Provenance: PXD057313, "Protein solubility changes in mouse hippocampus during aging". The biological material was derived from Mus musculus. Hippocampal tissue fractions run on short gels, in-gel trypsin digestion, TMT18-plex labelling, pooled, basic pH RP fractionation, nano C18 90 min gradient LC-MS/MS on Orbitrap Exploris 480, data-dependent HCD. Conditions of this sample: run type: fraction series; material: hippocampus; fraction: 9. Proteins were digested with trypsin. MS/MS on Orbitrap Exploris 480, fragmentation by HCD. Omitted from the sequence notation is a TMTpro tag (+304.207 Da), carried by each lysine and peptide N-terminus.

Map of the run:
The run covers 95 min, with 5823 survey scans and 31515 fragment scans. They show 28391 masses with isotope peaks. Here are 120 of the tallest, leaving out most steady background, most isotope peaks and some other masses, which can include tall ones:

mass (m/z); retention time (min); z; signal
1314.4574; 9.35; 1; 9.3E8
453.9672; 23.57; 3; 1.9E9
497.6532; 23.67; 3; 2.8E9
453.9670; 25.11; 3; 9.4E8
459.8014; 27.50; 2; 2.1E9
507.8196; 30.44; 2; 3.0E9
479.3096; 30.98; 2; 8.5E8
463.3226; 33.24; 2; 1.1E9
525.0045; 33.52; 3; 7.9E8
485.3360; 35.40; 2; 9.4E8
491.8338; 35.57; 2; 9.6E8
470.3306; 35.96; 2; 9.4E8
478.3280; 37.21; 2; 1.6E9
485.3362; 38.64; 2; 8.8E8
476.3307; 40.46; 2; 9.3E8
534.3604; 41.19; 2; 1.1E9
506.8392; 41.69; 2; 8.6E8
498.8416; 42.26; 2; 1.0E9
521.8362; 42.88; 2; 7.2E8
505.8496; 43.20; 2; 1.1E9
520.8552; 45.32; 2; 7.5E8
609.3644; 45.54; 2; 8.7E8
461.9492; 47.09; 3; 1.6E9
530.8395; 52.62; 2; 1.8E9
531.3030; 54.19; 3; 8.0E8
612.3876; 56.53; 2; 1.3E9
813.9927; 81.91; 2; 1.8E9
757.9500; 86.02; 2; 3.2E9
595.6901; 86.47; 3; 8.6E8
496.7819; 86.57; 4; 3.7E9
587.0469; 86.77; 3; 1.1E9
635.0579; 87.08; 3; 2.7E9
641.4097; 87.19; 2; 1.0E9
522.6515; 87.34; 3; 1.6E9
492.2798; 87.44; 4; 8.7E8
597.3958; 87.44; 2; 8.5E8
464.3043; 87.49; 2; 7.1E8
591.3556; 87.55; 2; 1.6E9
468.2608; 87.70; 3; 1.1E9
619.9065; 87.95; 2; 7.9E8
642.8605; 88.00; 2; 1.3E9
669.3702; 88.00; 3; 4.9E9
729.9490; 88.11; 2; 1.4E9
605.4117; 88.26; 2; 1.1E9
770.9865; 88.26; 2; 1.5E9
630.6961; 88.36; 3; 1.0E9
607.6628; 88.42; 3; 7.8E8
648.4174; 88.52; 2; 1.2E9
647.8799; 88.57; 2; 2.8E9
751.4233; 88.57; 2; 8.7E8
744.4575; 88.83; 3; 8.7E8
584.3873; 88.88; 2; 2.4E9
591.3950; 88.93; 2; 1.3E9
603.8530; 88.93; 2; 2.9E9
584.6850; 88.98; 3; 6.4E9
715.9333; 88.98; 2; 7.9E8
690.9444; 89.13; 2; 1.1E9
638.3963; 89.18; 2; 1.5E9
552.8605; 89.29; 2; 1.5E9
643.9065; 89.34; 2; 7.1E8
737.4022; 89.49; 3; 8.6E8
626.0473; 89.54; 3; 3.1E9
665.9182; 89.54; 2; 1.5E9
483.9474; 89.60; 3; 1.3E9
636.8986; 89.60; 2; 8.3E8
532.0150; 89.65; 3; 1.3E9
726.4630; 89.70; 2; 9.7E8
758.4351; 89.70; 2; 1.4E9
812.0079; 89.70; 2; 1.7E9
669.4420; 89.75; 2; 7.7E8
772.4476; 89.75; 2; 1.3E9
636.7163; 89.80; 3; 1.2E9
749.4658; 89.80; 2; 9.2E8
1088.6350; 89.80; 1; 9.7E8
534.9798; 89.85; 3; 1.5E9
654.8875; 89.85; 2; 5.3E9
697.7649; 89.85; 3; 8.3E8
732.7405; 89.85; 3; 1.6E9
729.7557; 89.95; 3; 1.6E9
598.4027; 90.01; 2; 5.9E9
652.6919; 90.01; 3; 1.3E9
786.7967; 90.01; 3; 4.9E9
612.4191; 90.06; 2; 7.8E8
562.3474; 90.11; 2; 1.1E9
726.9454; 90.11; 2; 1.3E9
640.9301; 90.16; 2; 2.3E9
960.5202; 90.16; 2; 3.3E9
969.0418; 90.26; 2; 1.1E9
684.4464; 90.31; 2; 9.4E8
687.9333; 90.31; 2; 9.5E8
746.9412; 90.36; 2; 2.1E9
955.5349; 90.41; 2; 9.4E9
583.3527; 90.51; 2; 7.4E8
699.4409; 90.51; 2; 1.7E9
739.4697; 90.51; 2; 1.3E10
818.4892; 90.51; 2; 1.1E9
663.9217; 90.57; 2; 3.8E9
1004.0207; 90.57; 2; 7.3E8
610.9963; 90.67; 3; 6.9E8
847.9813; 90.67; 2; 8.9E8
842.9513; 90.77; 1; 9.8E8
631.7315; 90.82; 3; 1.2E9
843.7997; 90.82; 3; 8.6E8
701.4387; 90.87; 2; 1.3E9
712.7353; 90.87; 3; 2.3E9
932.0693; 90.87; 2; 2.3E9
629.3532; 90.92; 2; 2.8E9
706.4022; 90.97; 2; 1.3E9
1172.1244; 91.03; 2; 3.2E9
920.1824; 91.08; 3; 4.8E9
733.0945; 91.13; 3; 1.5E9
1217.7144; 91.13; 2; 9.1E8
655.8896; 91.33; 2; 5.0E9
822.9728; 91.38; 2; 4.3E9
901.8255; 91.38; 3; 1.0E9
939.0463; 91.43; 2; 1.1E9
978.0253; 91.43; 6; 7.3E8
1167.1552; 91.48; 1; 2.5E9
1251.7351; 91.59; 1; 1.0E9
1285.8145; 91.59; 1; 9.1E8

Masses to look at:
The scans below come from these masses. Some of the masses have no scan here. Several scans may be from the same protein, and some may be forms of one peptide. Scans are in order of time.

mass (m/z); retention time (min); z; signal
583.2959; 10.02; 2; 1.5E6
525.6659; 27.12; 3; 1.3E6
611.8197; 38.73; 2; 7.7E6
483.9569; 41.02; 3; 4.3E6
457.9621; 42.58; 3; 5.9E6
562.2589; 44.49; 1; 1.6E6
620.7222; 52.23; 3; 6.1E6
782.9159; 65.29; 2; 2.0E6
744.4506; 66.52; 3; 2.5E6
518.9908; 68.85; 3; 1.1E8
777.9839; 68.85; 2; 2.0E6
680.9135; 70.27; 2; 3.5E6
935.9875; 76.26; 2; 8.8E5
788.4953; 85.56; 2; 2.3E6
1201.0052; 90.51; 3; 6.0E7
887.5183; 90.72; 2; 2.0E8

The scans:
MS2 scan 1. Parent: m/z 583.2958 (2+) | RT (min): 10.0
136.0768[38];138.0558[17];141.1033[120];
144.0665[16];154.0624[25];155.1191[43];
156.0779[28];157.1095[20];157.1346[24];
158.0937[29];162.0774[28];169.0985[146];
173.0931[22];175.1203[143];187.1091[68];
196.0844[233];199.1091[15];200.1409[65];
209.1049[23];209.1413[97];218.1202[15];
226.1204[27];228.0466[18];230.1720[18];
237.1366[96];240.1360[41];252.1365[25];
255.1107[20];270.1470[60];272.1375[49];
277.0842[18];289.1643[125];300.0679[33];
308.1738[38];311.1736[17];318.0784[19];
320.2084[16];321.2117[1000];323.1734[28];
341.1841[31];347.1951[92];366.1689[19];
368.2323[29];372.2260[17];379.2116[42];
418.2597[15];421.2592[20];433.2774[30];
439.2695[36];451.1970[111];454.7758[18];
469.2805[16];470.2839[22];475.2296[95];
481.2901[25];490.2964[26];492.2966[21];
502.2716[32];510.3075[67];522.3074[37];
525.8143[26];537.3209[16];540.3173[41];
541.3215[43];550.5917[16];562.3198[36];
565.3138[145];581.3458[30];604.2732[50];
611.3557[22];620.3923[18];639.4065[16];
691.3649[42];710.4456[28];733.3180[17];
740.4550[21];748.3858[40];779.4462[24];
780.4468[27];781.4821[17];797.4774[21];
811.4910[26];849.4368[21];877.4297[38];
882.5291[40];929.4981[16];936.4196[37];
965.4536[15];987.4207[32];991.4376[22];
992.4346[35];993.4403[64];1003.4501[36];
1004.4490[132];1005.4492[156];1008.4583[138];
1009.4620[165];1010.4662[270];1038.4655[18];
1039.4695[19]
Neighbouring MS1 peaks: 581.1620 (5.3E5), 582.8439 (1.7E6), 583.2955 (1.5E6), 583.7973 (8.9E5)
Peptide call: QEEGENR - 85%
Protein: G-protein coupled receptor-associated protein LMBRD2 (Lmbrd2, Q8C561)
Peak assignments: 175.1203 y(1), 289.1643 y(2), 475.2296 y(4), 604.2732 y(5), 272.1375 y(2)-NH3, 691.3649 b(3), 748.3858 b(4), 877.4297 b(5), 562.3198 b(2), 433.2774 b(1), 158.0937 y(1)-NH3, 849.4368 a(5), 157.1095 y(1)-H2O, 733.3180 y(6)

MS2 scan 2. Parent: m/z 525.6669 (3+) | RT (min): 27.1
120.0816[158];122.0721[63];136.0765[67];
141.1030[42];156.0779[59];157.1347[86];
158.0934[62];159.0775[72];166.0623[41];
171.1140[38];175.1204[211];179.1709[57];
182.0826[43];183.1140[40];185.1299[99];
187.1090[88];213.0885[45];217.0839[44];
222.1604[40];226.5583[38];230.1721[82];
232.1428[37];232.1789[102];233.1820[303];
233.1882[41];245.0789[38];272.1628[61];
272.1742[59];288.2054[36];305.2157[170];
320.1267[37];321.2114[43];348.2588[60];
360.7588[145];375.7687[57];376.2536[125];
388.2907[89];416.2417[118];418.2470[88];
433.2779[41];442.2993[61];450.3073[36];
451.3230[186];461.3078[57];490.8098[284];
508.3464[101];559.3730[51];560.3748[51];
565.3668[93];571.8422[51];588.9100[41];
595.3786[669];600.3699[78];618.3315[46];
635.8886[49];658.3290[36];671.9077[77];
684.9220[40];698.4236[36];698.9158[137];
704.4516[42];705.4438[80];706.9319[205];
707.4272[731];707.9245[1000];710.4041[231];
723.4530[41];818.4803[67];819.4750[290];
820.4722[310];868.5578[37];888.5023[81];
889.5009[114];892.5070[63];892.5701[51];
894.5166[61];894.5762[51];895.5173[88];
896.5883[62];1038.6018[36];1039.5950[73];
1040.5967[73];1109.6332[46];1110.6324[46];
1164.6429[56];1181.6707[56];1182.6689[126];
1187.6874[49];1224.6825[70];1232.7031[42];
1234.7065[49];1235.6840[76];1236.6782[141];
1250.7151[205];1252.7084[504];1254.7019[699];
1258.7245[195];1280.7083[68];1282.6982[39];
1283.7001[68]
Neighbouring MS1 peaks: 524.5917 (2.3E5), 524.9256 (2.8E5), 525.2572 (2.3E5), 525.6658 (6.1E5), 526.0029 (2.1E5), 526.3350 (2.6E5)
Peptide call: AGKDSGK - 99%
Protein: Histone H2A.Z (H2az1, P0C0S6) (or a close relative)
Peak assignments: 595.3786 y(3), 490.8098 b(4) 2+, 710.4041 y(4), 451.3230 y(1), 305.2157 intact tag, 376.2536 b(1), 508.3464 y(2), 600.3699 y(6) 2+, 348.2588 a(1), 433.2779 b(2)

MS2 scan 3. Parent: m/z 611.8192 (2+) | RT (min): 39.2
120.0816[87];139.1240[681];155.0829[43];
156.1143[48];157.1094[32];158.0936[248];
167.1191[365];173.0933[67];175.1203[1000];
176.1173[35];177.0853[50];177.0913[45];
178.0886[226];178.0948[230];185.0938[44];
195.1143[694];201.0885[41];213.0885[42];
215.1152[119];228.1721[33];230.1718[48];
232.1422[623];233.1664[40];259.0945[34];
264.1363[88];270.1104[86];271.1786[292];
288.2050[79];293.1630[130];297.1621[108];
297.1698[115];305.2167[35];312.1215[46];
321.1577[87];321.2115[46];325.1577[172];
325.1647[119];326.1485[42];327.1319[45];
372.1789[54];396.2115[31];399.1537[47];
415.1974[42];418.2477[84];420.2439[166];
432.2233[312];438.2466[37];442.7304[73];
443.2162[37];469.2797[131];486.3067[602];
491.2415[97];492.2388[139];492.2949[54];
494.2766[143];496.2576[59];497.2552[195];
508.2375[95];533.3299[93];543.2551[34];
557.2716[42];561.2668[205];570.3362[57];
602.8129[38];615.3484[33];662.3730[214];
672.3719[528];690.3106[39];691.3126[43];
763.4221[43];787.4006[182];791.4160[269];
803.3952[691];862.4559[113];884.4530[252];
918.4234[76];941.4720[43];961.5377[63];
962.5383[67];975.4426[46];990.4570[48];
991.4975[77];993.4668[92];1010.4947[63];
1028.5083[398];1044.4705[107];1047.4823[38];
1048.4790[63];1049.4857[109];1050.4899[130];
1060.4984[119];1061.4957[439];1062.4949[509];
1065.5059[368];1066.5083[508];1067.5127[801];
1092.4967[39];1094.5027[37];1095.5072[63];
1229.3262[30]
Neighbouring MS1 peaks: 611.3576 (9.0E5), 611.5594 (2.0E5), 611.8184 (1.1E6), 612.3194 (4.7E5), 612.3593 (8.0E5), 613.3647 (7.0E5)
Peptide call: DLEEAEGR - 99%
Protein: Delta-1-pyrroline-5-carboxylate synthase (Aldh18a1, Q9Z110)
Peak assignments: 175.1203 y(1), 803.3952 y(7), 232.1422 y(2), 432.2233 y(4), 791.4160 b(4), 158.0936 y(1)-NH3, 662.3730 b(3), 561.2668 y(5), 420.2439 b(1), 215.1152 y(2)-NH3, 862.4559 b(5), 533.3299 b(2), 991.4975 b(6), 372.1789 int(LEE), 763.4221 a(4), 415.1974 y(4)-NH3, 690.3106 y(6), 602.8129 parent-H2O 2+, 443.2162 int(LEEA), 305.2167 intact tag, 543.2551 y(5)-H2O, 157.1094 y(1)-H2O

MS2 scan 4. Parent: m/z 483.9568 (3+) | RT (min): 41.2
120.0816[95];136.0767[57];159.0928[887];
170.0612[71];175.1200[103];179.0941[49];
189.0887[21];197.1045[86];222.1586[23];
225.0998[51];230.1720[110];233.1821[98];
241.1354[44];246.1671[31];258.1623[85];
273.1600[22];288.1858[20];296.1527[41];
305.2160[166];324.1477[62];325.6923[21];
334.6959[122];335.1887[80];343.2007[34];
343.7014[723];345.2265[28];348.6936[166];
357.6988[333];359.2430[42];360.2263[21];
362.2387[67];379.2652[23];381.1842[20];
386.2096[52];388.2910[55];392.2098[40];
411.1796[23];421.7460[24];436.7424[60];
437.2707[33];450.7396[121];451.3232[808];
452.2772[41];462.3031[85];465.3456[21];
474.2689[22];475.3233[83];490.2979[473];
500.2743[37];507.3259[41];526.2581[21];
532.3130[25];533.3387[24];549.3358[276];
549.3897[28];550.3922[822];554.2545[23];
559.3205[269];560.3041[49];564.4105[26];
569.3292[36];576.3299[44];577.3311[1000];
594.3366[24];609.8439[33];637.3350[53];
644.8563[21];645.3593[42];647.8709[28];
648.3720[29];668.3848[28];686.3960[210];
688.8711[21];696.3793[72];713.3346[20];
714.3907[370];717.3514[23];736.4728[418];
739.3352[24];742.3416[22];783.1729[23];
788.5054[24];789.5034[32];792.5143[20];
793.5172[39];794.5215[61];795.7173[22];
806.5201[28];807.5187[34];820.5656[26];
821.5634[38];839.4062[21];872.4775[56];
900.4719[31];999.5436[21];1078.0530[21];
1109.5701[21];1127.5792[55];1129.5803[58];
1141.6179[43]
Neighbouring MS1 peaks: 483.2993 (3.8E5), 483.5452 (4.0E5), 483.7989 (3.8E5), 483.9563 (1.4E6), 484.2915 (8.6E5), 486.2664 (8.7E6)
Peptide call: GQSHWVK - 99%
Protein: Nucleoporin SEH1 (Seh1l, Q8R2U0)
Peak assignments: 577.3311 b(3), 159.0928 imm(W), 550.3922 y(2), 451.3232 y(1), 490.2979 b(2), 736.4728 y(3), 714.3907 b(4), 357.6988 b(4) 2+, 549.3358 a(3), 559.3205 b(3)-H2O, 686.3960 a(4), 305.2160 intact tag, 348.6936 b(4)-H2O 2+, 450.7396 b(5) 2+, 197.1045 int(SH-CO), 462.3031 a(2), 696.3793 b(4)-H2O, 362.2387 b(1), 324.1477 int(HW), 872.4775 a(5), 225.0998 int(SH), 560.3041 b(3)-NH3, 296.1527 int(HW-CO), 500.2743 b(6) 2+, 437.2707 y(4) 2+, 900.4719 b(5), 411.1796 int(SHW), 360.2263 y(3)-NH3 2+, 999.5436 b(6)

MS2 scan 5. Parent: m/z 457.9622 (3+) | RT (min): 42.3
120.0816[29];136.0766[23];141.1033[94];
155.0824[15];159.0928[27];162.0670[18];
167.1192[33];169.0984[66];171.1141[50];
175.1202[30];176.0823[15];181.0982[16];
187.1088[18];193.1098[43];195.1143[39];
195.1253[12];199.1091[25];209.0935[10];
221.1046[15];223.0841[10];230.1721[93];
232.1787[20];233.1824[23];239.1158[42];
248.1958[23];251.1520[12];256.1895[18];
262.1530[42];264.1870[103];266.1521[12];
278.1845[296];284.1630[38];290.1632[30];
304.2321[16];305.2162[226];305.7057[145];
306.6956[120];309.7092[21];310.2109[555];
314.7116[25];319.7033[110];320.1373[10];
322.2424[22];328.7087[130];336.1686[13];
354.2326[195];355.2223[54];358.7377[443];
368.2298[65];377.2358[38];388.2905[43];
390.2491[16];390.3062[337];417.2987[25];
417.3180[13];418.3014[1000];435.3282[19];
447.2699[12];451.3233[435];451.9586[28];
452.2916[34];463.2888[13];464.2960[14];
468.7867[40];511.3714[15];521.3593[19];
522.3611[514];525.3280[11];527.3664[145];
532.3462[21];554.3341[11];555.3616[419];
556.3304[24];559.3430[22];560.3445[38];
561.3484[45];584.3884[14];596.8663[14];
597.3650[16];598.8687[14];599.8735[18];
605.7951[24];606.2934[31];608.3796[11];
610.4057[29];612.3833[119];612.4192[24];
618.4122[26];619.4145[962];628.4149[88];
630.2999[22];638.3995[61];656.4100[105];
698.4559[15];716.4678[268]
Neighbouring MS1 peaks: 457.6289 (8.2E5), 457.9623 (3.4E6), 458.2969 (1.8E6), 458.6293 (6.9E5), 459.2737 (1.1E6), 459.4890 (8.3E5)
Peptide call: IHTPPAK - 98%
Protein: Actin-related protein 10 (Actr10, Q9QZB7)
Peak assignments: 418.3014 b(1), 619.4145 y(3), 310.2109 y(3) 2+, 522.3611 y(2), 358.7377 y(4) 2+, 451.3233 y(1), 555.3616 b(2), 390.3062 a(1), 278.1845 b(2) 2+, 716.4678 y(4), 305.2162 intact tag, 527.3664 a(2), 328.7087 b(3) 2+, 319.7033 b(3)-H2O 2+, 656.4100 b(3), 141.1033 int(PA-CO), 628.4149 a(3), 169.0984 int(PA), 368.2298 b(4)-H2O 2+, 638.3995 b(3)-H2O, 171.1141 int(TP-CO), 239.1158 int(HT), 468.7867 y(6)-H2O 2+, 195.1143 int(PP), 377.2358 b(4) 2+, 452.2916 parent-H2O 3+ M+1, 167.1192 int(PP-CO), 451.9586 parent-H2O 3+, 199.1091 int(TP), 181.0982 int(TP-H2O), 221.1046 int(HT-H2O), 698.4559 y(4)-H2O, 336.1686 int(HTP), 266.1521 int(PPA)

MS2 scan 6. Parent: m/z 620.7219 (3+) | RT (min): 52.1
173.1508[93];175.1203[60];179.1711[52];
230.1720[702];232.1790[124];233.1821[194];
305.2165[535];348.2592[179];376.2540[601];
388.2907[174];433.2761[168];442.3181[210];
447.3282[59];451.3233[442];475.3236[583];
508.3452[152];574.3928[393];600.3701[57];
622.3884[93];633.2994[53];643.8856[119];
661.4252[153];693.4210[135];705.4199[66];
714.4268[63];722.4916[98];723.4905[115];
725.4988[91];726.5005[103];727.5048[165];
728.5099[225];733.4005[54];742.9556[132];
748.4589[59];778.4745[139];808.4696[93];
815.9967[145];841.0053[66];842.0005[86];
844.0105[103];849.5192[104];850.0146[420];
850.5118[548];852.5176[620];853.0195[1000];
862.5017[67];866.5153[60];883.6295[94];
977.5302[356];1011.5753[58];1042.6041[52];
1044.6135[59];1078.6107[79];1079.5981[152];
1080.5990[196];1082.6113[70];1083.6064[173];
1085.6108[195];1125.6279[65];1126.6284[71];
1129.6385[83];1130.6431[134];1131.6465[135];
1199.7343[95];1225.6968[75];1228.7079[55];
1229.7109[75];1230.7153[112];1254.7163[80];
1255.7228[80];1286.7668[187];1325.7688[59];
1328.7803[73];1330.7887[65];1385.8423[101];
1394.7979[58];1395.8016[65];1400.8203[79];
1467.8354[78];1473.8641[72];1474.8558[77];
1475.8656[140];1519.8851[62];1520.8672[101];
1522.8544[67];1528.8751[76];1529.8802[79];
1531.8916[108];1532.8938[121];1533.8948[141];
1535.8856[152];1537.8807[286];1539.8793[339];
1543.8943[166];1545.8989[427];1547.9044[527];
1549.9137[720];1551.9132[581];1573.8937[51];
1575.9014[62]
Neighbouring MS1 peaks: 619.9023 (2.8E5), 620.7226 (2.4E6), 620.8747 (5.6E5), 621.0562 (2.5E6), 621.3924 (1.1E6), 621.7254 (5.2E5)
Peptide call: AVVSSNDKK - 99%
Protein: Receptor-type tyrosine-protein phosphatase epsilon (Ptpre, P49446)
Peak assignments: 376.2540 b(1), 475.3236 b(2), 305.2165 intact tag, 451.3233 y(1), 574.3928 b(3), 977.5302 b(7), 442.3181 y(2) 2+, 1286.7668 y(6), 348.2592 a(1), 661.4252 b(4), 693.4210 y(7) 2+, 742.9556 y(8) 2+, 643.8856 y(6) 2+, 1385.8423 y(7), 1199.7343 y(5), 883.6295 y(2), 862.5017 b(6), 705.4199 b(8) 2+, 748.4589 b(5), 447.3282 a(2), 600.3701 y(5) 2+

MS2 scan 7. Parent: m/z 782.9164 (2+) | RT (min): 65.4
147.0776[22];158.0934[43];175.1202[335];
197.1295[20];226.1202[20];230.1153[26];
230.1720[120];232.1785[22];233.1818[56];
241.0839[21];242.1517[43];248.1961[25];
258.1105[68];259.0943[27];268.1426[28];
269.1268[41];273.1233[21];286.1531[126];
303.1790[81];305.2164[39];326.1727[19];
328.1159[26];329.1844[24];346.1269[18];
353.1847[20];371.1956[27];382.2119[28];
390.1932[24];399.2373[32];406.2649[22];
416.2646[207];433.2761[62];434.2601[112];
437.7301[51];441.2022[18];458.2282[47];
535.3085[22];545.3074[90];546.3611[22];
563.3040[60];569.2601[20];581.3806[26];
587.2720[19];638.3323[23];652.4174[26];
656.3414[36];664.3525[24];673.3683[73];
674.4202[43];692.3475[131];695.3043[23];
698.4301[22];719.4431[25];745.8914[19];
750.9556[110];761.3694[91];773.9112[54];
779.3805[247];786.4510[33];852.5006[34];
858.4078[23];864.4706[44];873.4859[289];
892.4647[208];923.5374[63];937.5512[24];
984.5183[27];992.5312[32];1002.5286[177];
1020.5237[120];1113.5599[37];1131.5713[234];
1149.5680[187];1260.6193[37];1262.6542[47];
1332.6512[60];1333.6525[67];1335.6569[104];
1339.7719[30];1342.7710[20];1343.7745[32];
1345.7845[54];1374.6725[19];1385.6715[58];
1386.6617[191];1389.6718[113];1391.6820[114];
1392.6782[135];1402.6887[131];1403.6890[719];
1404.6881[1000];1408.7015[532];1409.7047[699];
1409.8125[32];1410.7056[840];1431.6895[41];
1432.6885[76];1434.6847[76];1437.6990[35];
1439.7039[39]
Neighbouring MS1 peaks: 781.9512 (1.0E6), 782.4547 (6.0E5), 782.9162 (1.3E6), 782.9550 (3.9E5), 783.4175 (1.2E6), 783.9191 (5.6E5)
Peptide call: EEESIQEIQR - 99%
Protein: Zinc finger protein DPF3 (Dpf3, P58269)
Peak assignments: 175.1202 y(1), 873.4859 y(7), 779.3805 b(4), 1131.5713 y(9), 892.4647 b(5), 416.2646 y(3), 1149.5680 b(7), 1002.5286 y(8), 692.3475 b(3), 286.1531 y(2)-NH3, 1020.5237 b(6), 434.2601 b(1), 761.3694 b(4)-H2O, 545.3074 y(4), 303.1790 y(2), 673.3683 y(5), 563.3040 b(2), 773.9112 parent-H2O 2+, 458.2282 int(ESIQ), 1262.6542 b(8), 864.4706 a(5), 158.0934 y(1)-NH3, 305.2164 intact tag, 1113.5599 y(9)-H2O, 656.3414 y(5)-NH3, 786.4510 y(6), 992.5312 a(6), 399.2373 y(3)-NH3, 984.5183 y(8)-H2O, 371.1956 int(IQE), 328.1159 int(EES-H2O), 664.3525 a(3), 329.1844 int(SIQ), 535.3085 a(2), 406.2649 a(1), 353.1847 int(IQE-H2O), 346.1269 int(EES)

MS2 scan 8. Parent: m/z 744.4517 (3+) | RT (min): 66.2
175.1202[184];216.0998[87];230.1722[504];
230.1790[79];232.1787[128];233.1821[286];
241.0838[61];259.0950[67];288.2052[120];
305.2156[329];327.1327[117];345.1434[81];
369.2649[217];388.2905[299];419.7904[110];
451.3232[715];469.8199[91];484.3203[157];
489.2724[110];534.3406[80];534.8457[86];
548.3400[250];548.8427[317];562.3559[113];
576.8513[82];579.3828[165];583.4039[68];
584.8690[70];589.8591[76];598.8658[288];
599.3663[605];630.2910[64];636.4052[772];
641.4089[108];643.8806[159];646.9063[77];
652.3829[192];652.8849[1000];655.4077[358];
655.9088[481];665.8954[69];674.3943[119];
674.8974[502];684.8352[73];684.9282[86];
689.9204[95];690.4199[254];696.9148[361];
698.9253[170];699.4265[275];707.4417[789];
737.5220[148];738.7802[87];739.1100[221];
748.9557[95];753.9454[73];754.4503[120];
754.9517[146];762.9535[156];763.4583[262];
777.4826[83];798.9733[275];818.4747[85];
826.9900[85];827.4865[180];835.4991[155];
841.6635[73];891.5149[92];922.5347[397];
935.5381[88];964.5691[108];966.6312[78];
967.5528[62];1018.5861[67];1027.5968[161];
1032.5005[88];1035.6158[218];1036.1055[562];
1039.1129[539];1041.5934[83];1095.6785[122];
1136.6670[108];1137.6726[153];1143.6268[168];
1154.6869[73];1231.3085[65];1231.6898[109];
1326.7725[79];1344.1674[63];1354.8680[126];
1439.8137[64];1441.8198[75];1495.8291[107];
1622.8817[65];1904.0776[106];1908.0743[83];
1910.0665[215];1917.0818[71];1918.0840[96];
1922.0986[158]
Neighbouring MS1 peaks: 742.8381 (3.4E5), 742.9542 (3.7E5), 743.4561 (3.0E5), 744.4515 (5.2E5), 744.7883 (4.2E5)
Peptide call: KTQETLSQAGQK - 99%
Protein: Tumor protein D54 (Tpd52l2, Q9CYZ2)
Peak assignments: 707.4417 y(4), 636.4052 y(3), 451.3232 y(1), 655.9088 b(6) 2+ M+1, 922.5347 y(6), 655.4077 b(6) 2+, 305.2156 intact tag, 548.8427 b(4) 2+ M+1, 598.8658 b(5) 2+, 699.4265 b(7) 2+ M+1, 763.4583 b(8) 2+ M+1, 690.4199 y(4)-NH3, 548.3400 b(4) 2+, 739.1100 parent-NH3 3+ M+1, 1035.6158 y(7), 369.2649 b(1) 2+, 698.9253 b(7) 2+, 579.3828 y(2), 762.9535 b(8) 2+, 835.4991 y(5), 737.5220 b(1), 754.9517 b(8)-H2O 2+ M+2, 1095.6785 b(4), 754.4503 b(8)-H2O 2+ M+1, 562.3559 y(2)-NH3, 419.7904 b(2) 2+, 1136.6670 y(8), 689.9204 b(7)-H2O 2+, 738.7802 parent-NH3 3+, 826.9900 b(10) 2+, 818.4747 y(5)-NH3, 966.6312 b(3), 589.8591 b(5)-H2O 2+, 753.9454 b(8)-H2O 2+, 1018.5861 y(7)-NH3

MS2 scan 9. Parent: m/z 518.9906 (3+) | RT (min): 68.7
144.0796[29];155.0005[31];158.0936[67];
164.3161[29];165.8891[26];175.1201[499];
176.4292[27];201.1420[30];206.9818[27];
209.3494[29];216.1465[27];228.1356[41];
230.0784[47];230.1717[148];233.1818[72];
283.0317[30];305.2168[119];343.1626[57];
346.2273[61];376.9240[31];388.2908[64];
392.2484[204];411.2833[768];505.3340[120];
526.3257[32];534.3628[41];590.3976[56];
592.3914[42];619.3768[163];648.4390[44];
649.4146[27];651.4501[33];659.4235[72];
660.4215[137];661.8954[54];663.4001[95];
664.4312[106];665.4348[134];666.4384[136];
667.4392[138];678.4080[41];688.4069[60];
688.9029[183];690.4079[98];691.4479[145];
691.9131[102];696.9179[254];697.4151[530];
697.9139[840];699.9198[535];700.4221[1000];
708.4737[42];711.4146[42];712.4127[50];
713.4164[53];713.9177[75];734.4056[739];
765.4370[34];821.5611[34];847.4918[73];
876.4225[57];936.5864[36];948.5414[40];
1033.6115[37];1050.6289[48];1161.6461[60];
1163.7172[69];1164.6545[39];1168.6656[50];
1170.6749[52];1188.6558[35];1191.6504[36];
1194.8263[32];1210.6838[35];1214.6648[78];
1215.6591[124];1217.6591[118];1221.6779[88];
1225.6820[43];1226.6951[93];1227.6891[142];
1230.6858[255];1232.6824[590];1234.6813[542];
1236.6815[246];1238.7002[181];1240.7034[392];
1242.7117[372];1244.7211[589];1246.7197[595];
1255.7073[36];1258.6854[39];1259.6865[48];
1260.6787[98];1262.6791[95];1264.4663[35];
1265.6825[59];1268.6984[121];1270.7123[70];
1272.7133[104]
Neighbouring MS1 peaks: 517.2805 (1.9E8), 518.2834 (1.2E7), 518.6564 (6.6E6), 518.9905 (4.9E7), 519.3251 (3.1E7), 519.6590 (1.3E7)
Peptide call: SLNDITKR - 99%
Protein: ATP synthase peripheral stalk subunit OSCP, mitochondrial (Atp5po, Q9DB20)
Peak assignments: 411.2833 y(4) 2+, 734.4056 b(4), 175.1201 y(1), 392.2484 b(1), 619.3768 b(3), 691.4479 y(3)-NH3, 505.3340 b(2), 305.2168 intact tag, 847.4918 b(5), 1163.7172 y(7), 158.0936 y(1)-NH3, 346.2273 y(3)-NH3 2+, 343.1626 int(LND), 590.3976 y(2)-NH3, 1050.6289 y(6), 708.4737 y(3), 948.5414 b(6), 1033.6115 y(6)-NH3, 936.5864 y(5), 821.5611 y(4)

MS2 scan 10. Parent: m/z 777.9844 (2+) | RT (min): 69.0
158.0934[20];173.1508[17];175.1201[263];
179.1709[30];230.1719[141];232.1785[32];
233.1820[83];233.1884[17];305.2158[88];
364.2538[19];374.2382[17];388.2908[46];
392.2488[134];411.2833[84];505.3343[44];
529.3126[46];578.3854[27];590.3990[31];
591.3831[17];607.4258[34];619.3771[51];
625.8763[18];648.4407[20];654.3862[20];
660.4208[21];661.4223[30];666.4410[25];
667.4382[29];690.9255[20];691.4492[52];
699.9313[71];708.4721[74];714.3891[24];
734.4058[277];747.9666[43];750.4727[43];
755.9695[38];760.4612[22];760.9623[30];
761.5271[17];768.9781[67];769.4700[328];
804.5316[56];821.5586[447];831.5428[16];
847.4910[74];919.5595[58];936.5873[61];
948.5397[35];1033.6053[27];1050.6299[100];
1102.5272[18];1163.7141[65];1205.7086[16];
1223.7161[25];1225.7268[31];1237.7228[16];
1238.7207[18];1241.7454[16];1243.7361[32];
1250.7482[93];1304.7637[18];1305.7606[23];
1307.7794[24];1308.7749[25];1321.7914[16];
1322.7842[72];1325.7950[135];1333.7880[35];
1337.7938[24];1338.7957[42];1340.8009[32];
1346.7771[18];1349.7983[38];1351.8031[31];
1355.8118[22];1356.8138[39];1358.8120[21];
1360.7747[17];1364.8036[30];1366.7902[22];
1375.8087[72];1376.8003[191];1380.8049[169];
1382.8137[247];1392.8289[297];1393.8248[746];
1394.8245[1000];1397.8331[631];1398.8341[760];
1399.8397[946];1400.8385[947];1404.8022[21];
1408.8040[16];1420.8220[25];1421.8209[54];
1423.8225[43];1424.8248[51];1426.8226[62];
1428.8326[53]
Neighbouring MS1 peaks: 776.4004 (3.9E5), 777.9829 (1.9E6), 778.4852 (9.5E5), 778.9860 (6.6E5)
The same neutral mass as scan 9, at another charge and at about the same time. Shared peaks include that scan's b(6), y(1), y(3), y(4), y(4) 2+, y(5), y(6) and y(7).
Peptide call: SLNDITKR - 99%
Protein: ATP synthase peripheral stalk subunit OSCP, mitochondrial (Atp5po, Q9DB20)
Peak assignments: 821.5586 y(4), 769.4700 parent-NH3 2+, 734.4058 b(4), 175.1201 y(1), 392.2488 b(1), 1050.6299 y(6), 305.2158 intact tag, 411.2833 y(4) 2+, 708.4721 y(3), 847.4910 b(5), 768.9781 parent-H2O 2+, 1163.7141 y(7), 936.5873 y(5), 919.5595 y(5)-NH3, 804.5316 y(4)-NH3, 691.4492 y(3)-NH3, 619.3771 b(3), 505.3343 b(2), 948.5397 b(6), 607.4258 y(2), 590.3990 y(2)-NH3, 1033.6053 y(6)-NH3, 158.0934 y(1)-NH3, 690.9255 b(7) 2+, 364.2538 a(1), 591.3831 a(3)

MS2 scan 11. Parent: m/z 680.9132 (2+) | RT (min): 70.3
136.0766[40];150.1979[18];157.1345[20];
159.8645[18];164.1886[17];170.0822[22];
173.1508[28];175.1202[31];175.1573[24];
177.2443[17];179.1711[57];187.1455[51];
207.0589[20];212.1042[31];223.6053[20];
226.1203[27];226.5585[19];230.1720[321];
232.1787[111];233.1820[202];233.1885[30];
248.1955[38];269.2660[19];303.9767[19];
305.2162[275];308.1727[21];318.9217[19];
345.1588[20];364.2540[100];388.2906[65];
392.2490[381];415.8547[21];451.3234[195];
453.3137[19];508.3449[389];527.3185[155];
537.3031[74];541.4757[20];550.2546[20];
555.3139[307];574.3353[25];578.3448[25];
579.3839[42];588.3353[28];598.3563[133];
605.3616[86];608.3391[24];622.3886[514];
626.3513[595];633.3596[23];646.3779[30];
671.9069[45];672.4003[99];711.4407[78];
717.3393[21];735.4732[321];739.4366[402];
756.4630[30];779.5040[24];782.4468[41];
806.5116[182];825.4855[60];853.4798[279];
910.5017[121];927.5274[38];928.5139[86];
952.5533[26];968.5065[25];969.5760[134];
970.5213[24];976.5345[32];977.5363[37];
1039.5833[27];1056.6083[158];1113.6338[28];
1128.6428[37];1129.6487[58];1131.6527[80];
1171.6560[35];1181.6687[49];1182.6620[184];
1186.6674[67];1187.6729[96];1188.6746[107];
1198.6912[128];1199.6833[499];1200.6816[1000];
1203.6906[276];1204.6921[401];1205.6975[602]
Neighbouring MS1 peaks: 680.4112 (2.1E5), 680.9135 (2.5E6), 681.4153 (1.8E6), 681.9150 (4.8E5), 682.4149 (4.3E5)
Peptide call: SYALNGK - 99%
Protein: Regulator of microtubule dynamics protein 3 (Rmdn3, Q3UJU9)
Peak assignments: 626.3513 b(3), 622.3886 y(3), 739.4366 b(4), 508.3449 y(2), 392.2490 b(1), 735.4732 y(4), 555.3139 b(2), 853.4798 b(5), 305.2162 intact tag, 451.3234 y(1), 806.5116 y(5), 527.3185 a(2), 969.5760 y(6), 598.3563 a(3), 910.5017 b(6), 364.2540 a(1), 672.4003 parent-NH3 2+, 605.3616 y(3)-NH3, 711.4407 a(4), 537.3031 b(2)-H2O, 825.4855 a(5), 671.9069 parent-H2O 2+, 136.0766 imm(Y), 952.5533 y(6)-NH3, 608.3391 b(3)-H2O

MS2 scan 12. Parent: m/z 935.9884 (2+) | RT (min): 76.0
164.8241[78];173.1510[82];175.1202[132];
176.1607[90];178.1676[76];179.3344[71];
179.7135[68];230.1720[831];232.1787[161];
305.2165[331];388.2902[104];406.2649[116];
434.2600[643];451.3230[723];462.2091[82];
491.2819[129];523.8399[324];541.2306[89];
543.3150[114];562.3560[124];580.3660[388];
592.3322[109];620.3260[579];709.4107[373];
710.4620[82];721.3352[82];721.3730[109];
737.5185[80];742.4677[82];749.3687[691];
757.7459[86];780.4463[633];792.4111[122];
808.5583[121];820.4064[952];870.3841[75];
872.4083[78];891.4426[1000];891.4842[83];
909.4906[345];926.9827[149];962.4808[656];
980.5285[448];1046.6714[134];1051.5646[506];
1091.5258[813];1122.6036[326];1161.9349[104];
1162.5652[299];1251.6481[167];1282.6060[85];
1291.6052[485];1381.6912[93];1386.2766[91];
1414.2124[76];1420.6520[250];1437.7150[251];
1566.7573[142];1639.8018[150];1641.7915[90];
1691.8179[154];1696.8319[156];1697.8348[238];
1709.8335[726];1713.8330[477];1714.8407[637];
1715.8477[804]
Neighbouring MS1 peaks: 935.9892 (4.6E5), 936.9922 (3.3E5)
Peptide call: EGEEAAAEAEEK - 99%
Protein: Protein flightless-1 homolog (Flii, Q9JJ28)
Peak assignments: 891.4426 b(6), 820.4064 b(5), 1091.5258 b(8), 451.3230 y(1), 749.3687 b(4), 962.4808 b(7), 434.2600 b(1), 780.4463 y(4), 620.3260 b(3), 1051.5646 y(7), 1291.6052 b(10), 980.5285 y(6), 580.3660 y(2), 709.4107 y(3), 909.4906 y(5), 305.2165 intact tag, 1122.6036 y(8), 1162.5652 b(9), 1437.7150 y(11), 1420.6520 b(11), 1251.6481 y(9), 926.9827 parent-H2O 2+, 491.2819 b(2), 562.3560 y(2)-H2O, 792.4111 a(5), 406.2649 a(1), 721.3730 a(4), 592.3322 a(3), 891.4842 y(5)-H2O

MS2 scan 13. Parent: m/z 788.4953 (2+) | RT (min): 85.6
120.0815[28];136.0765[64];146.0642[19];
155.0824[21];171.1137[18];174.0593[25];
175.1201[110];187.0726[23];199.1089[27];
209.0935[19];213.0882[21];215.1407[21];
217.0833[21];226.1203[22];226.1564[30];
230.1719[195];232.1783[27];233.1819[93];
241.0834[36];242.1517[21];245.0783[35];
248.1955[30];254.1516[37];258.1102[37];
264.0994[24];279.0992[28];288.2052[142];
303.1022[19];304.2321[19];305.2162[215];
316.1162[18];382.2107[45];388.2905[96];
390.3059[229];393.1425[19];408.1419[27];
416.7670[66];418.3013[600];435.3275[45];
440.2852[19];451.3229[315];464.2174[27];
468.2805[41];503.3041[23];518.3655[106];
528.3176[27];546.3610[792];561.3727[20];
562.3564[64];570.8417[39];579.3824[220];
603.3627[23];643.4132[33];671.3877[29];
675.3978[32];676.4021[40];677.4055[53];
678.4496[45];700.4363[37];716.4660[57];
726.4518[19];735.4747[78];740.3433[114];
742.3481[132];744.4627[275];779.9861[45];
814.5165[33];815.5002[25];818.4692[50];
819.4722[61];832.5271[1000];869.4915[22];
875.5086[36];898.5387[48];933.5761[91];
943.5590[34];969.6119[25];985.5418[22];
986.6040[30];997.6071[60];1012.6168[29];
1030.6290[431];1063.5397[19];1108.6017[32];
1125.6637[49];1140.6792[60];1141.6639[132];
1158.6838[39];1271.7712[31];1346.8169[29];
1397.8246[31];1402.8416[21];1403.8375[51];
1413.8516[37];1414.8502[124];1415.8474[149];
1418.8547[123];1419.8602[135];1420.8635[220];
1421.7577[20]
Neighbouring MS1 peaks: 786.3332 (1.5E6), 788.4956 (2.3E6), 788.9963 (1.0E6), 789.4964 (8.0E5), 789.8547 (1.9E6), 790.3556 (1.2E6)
Peptide call: LQPTPGVQK - 99%
Protein: Ectopic P granules protein 5 homolog (Epg5, Q80TA9)
Peak assignments: 832.5271 y(5), 546.3610 b(2), 418.3013 b(1), 1030.6290 y(7), 451.3229 y(1), 744.4627 b(4), 390.3059 a(1), 579.3824 y(2), 305.2162 intact tag, 1141.6639 y(8)-NH3, 518.3655 a(2), 933.5761 y(6), 735.4747 y(4), 416.7670 y(5) 2+, 562.3564 y(2)-NH3, 1140.6792 y(8)-H2O, 997.6071 b(7), 716.4660 a(4), 1125.6637 b(8), 898.5387 b(6), 678.4496 y(3), 382.2107 int(PGVQ), 779.9861 parent-NH3 2+, 570.8417 y(8)-H2O 2+, 1158.6838 y(8), 254.1516 int(PGV), 643.4132 b(3), 1012.6168 y(7)-H2O, 199.1089 int(PT), 815.5002 y(5)-NH3, 969.6119 a(7), 226.1203 int(QP), 155.0824 int(PG), 561.3727 y(2)-H2O, 726.4518 b(4)-H2O, 171.1137 int(PT-CO)

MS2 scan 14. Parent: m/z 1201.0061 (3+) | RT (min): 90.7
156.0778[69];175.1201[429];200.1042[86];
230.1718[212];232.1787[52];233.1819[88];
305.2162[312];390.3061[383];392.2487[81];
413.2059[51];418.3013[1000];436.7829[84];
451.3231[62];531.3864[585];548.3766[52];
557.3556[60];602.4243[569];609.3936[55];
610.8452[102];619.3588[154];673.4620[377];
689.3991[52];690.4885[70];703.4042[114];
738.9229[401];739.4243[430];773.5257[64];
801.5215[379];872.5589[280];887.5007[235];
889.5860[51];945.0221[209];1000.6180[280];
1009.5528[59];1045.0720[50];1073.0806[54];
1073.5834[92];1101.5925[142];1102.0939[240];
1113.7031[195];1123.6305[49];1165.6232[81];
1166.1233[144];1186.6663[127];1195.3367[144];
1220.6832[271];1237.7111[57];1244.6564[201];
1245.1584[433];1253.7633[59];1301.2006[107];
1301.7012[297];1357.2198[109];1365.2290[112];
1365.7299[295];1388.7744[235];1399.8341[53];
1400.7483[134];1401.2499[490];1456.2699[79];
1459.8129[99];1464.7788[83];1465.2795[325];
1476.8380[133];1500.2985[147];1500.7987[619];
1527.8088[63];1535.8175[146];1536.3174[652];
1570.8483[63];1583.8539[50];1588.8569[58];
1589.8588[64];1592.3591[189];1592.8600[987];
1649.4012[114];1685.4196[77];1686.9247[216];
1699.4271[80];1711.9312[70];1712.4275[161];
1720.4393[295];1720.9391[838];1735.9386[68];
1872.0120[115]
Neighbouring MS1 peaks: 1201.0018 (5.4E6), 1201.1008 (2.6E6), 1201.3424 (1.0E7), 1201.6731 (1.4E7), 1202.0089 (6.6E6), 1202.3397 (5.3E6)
Peptide call: ILAAQAQLSAQGGAQPSVEAPAPPRPTATQLTR - 99%
Protein: Mitochondrial glutamate carrier 1 (Slc25a22, Q9D6M3)
Peak assignments: 418.3013 b(1), 531.3864 b(2), 602.4243 b(3), 1245.1584 y(25) 2+ M+1, 739.4243 y(14) 2+ M+1, 175.1201 y(1), 738.9229 y(14) 2+, 390.3061 a(1), 801.5215 b(5), 673.4620 b(4), 305.2162 intact tag, 1301.7012 y(26) 2+ M+1, 1365.7299 y(27) 2+ M+1, 872.5589 b(6), 1000.6180 b(7), 1220.6832 y(11)-NH3, 1102.0939 y(22) 2+ M+1, 887.5007 y(8), 1388.7744 y(13)-NH3, 945.0221 y(18) 2+, 1244.6564 y(25) 2+, 1113.7031 b(8), 1592.3591 y(32) 2+, 619.3588 y(11) 2+, 1500.2985 y(30) 2+, 1535.8175 y(31) 2+, 1166.1233 y(23) 2+ M+1, 1195.3367 parent-NH3 3+, 1101.5925 y(22) 2+, 1400.7483 y(28) 2+, 1476.8380 y(14), 1872.0120 y(18)-NH3, 703.4042 y(13) 2+, 1365.2290 y(27) 2+, 1301.2006 y(26) 2+, 610.8452 y(11)-NH3 2+, 1459.8129 y(14)-NH3, 1073.5834 y(21) 2+ M+1, 200.1042 int(AQ), 1464.7788 y(29) 2+, 1165.6232 y(23) 2+, 1456.2699 y(29)-NH3 2+, 1589.8588 y(15)-NH3 M+1, 773.5257 a(5), 1253.7633 b(10)-H2O, 1588.8569 y(15)-NH3, 1237.7111 y(11), 1073.0806 y(21) 2+, 1399.8341 b(11), 689.3991 y(6), 413.2059 int(PSVE), 1583.8539 y(32)-NH3 2+, 1123.6305 y(10)-NH3

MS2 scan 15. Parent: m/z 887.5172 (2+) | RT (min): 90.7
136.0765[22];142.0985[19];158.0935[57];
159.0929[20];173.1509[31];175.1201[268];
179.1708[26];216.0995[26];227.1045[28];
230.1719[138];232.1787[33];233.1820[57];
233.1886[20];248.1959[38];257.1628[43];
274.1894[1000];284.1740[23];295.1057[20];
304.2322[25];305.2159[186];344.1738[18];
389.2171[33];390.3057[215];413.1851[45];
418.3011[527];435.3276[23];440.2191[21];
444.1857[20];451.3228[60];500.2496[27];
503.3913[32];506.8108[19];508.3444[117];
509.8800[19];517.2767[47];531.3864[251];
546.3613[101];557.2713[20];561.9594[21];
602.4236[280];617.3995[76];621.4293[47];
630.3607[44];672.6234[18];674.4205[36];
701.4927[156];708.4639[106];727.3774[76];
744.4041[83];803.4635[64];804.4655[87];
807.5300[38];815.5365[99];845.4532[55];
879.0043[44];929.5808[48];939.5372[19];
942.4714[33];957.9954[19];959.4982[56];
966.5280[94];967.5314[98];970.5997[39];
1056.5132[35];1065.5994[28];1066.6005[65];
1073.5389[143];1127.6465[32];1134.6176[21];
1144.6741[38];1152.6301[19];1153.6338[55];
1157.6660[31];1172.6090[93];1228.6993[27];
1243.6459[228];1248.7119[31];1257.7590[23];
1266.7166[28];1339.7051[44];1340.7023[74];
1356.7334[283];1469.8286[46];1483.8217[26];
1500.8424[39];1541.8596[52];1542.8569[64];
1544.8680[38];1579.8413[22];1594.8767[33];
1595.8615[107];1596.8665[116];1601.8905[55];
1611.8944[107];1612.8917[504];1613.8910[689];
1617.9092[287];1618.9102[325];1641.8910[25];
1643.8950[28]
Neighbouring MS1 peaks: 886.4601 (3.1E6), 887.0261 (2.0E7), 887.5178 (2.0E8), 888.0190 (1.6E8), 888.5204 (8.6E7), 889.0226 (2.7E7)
Peptide call: LLAVNNTNLQDVR - 99%
Protein: Disks large homolog 3 (Dlg3, P70175)
Peak assignments: 274.1894 y(2), 418.3011 b(1), 1356.7334 y(12), 602.4236 b(3), 175.1201 y(1), 531.3864 b(2), 1243.6459 y(11), 390.3057 a(1), 305.2159 intact tag, 701.4927 b(4), 1073.5389 y(9), 815.5365 b(5), 1172.6090 y(10), 744.4041 y(6), 727.3774 y(6)-NH3, 158.0935 y(1)-NH3, 959.4982 y(8), 845.4532 y(7), 929.5808 b(6), 517.2767 y(4), 879.0043 parent-NH3 2+, 1339.7051 y(12)-NH3, 630.3607 y(5), 257.1628 y(2)-NH3, 1500.8424 b(11), 1144.6741 b(8), 1056.5132 y(9)-NH3, 389.2171 y(3), 942.4714 y(8)-NH3, 1127.6465 b(8)-NH3, 503.3913 a(2), 500.2496 y(4)-NH3, 216.0995 int(NT), 1483.8217 b(11)-NH3, 1257.7590 b(9), 444.1857 int(NNTN)

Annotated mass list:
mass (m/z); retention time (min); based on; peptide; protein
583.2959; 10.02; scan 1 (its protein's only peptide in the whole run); QEEGENR; Lmbrd2 (rests on one peptide)
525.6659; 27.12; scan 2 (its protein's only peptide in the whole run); AGKDSGK; H2az1 (or a close relative) (rests on one peptide)
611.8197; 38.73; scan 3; DLEEAEGR; Aldh18a1
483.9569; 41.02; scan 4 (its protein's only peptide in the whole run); GQSHWVK; Seh1l (rests on one peptide)
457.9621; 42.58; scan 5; IHTPPAK; Actr10
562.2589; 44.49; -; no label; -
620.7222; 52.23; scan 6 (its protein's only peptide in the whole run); AVVSSNDKK; Ptpre (rests on one peptide)
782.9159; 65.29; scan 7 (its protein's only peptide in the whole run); EEESIQEIQR; Dpf3 (rests on one peptide)
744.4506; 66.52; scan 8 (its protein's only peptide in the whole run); KTQETLSQAGQK; Tpd52l2 (rests on one peptide)
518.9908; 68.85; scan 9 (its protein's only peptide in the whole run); SLNDITKR; Atp5po (rests on one peptide)
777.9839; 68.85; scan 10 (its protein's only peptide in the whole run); SLNDITKR; Atp5po (rests on one peptide)
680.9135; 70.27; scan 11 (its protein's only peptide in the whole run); SYALNGK; Rmdn3 (rests on one peptide)
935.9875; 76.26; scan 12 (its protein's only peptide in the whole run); EGEEAAAEAEEK; Flii (rests on one peptide)
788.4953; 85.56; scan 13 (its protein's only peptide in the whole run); LQPTPGVQK; Epg5 (rests on one peptide)
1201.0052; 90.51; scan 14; ILAAQAQLSAQGGAQPSVEAPAPPRPTATQLTR; Slc25a22
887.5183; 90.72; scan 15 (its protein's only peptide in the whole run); LLAVNNTNLQDVR; Dlg3 (rests on one peptide)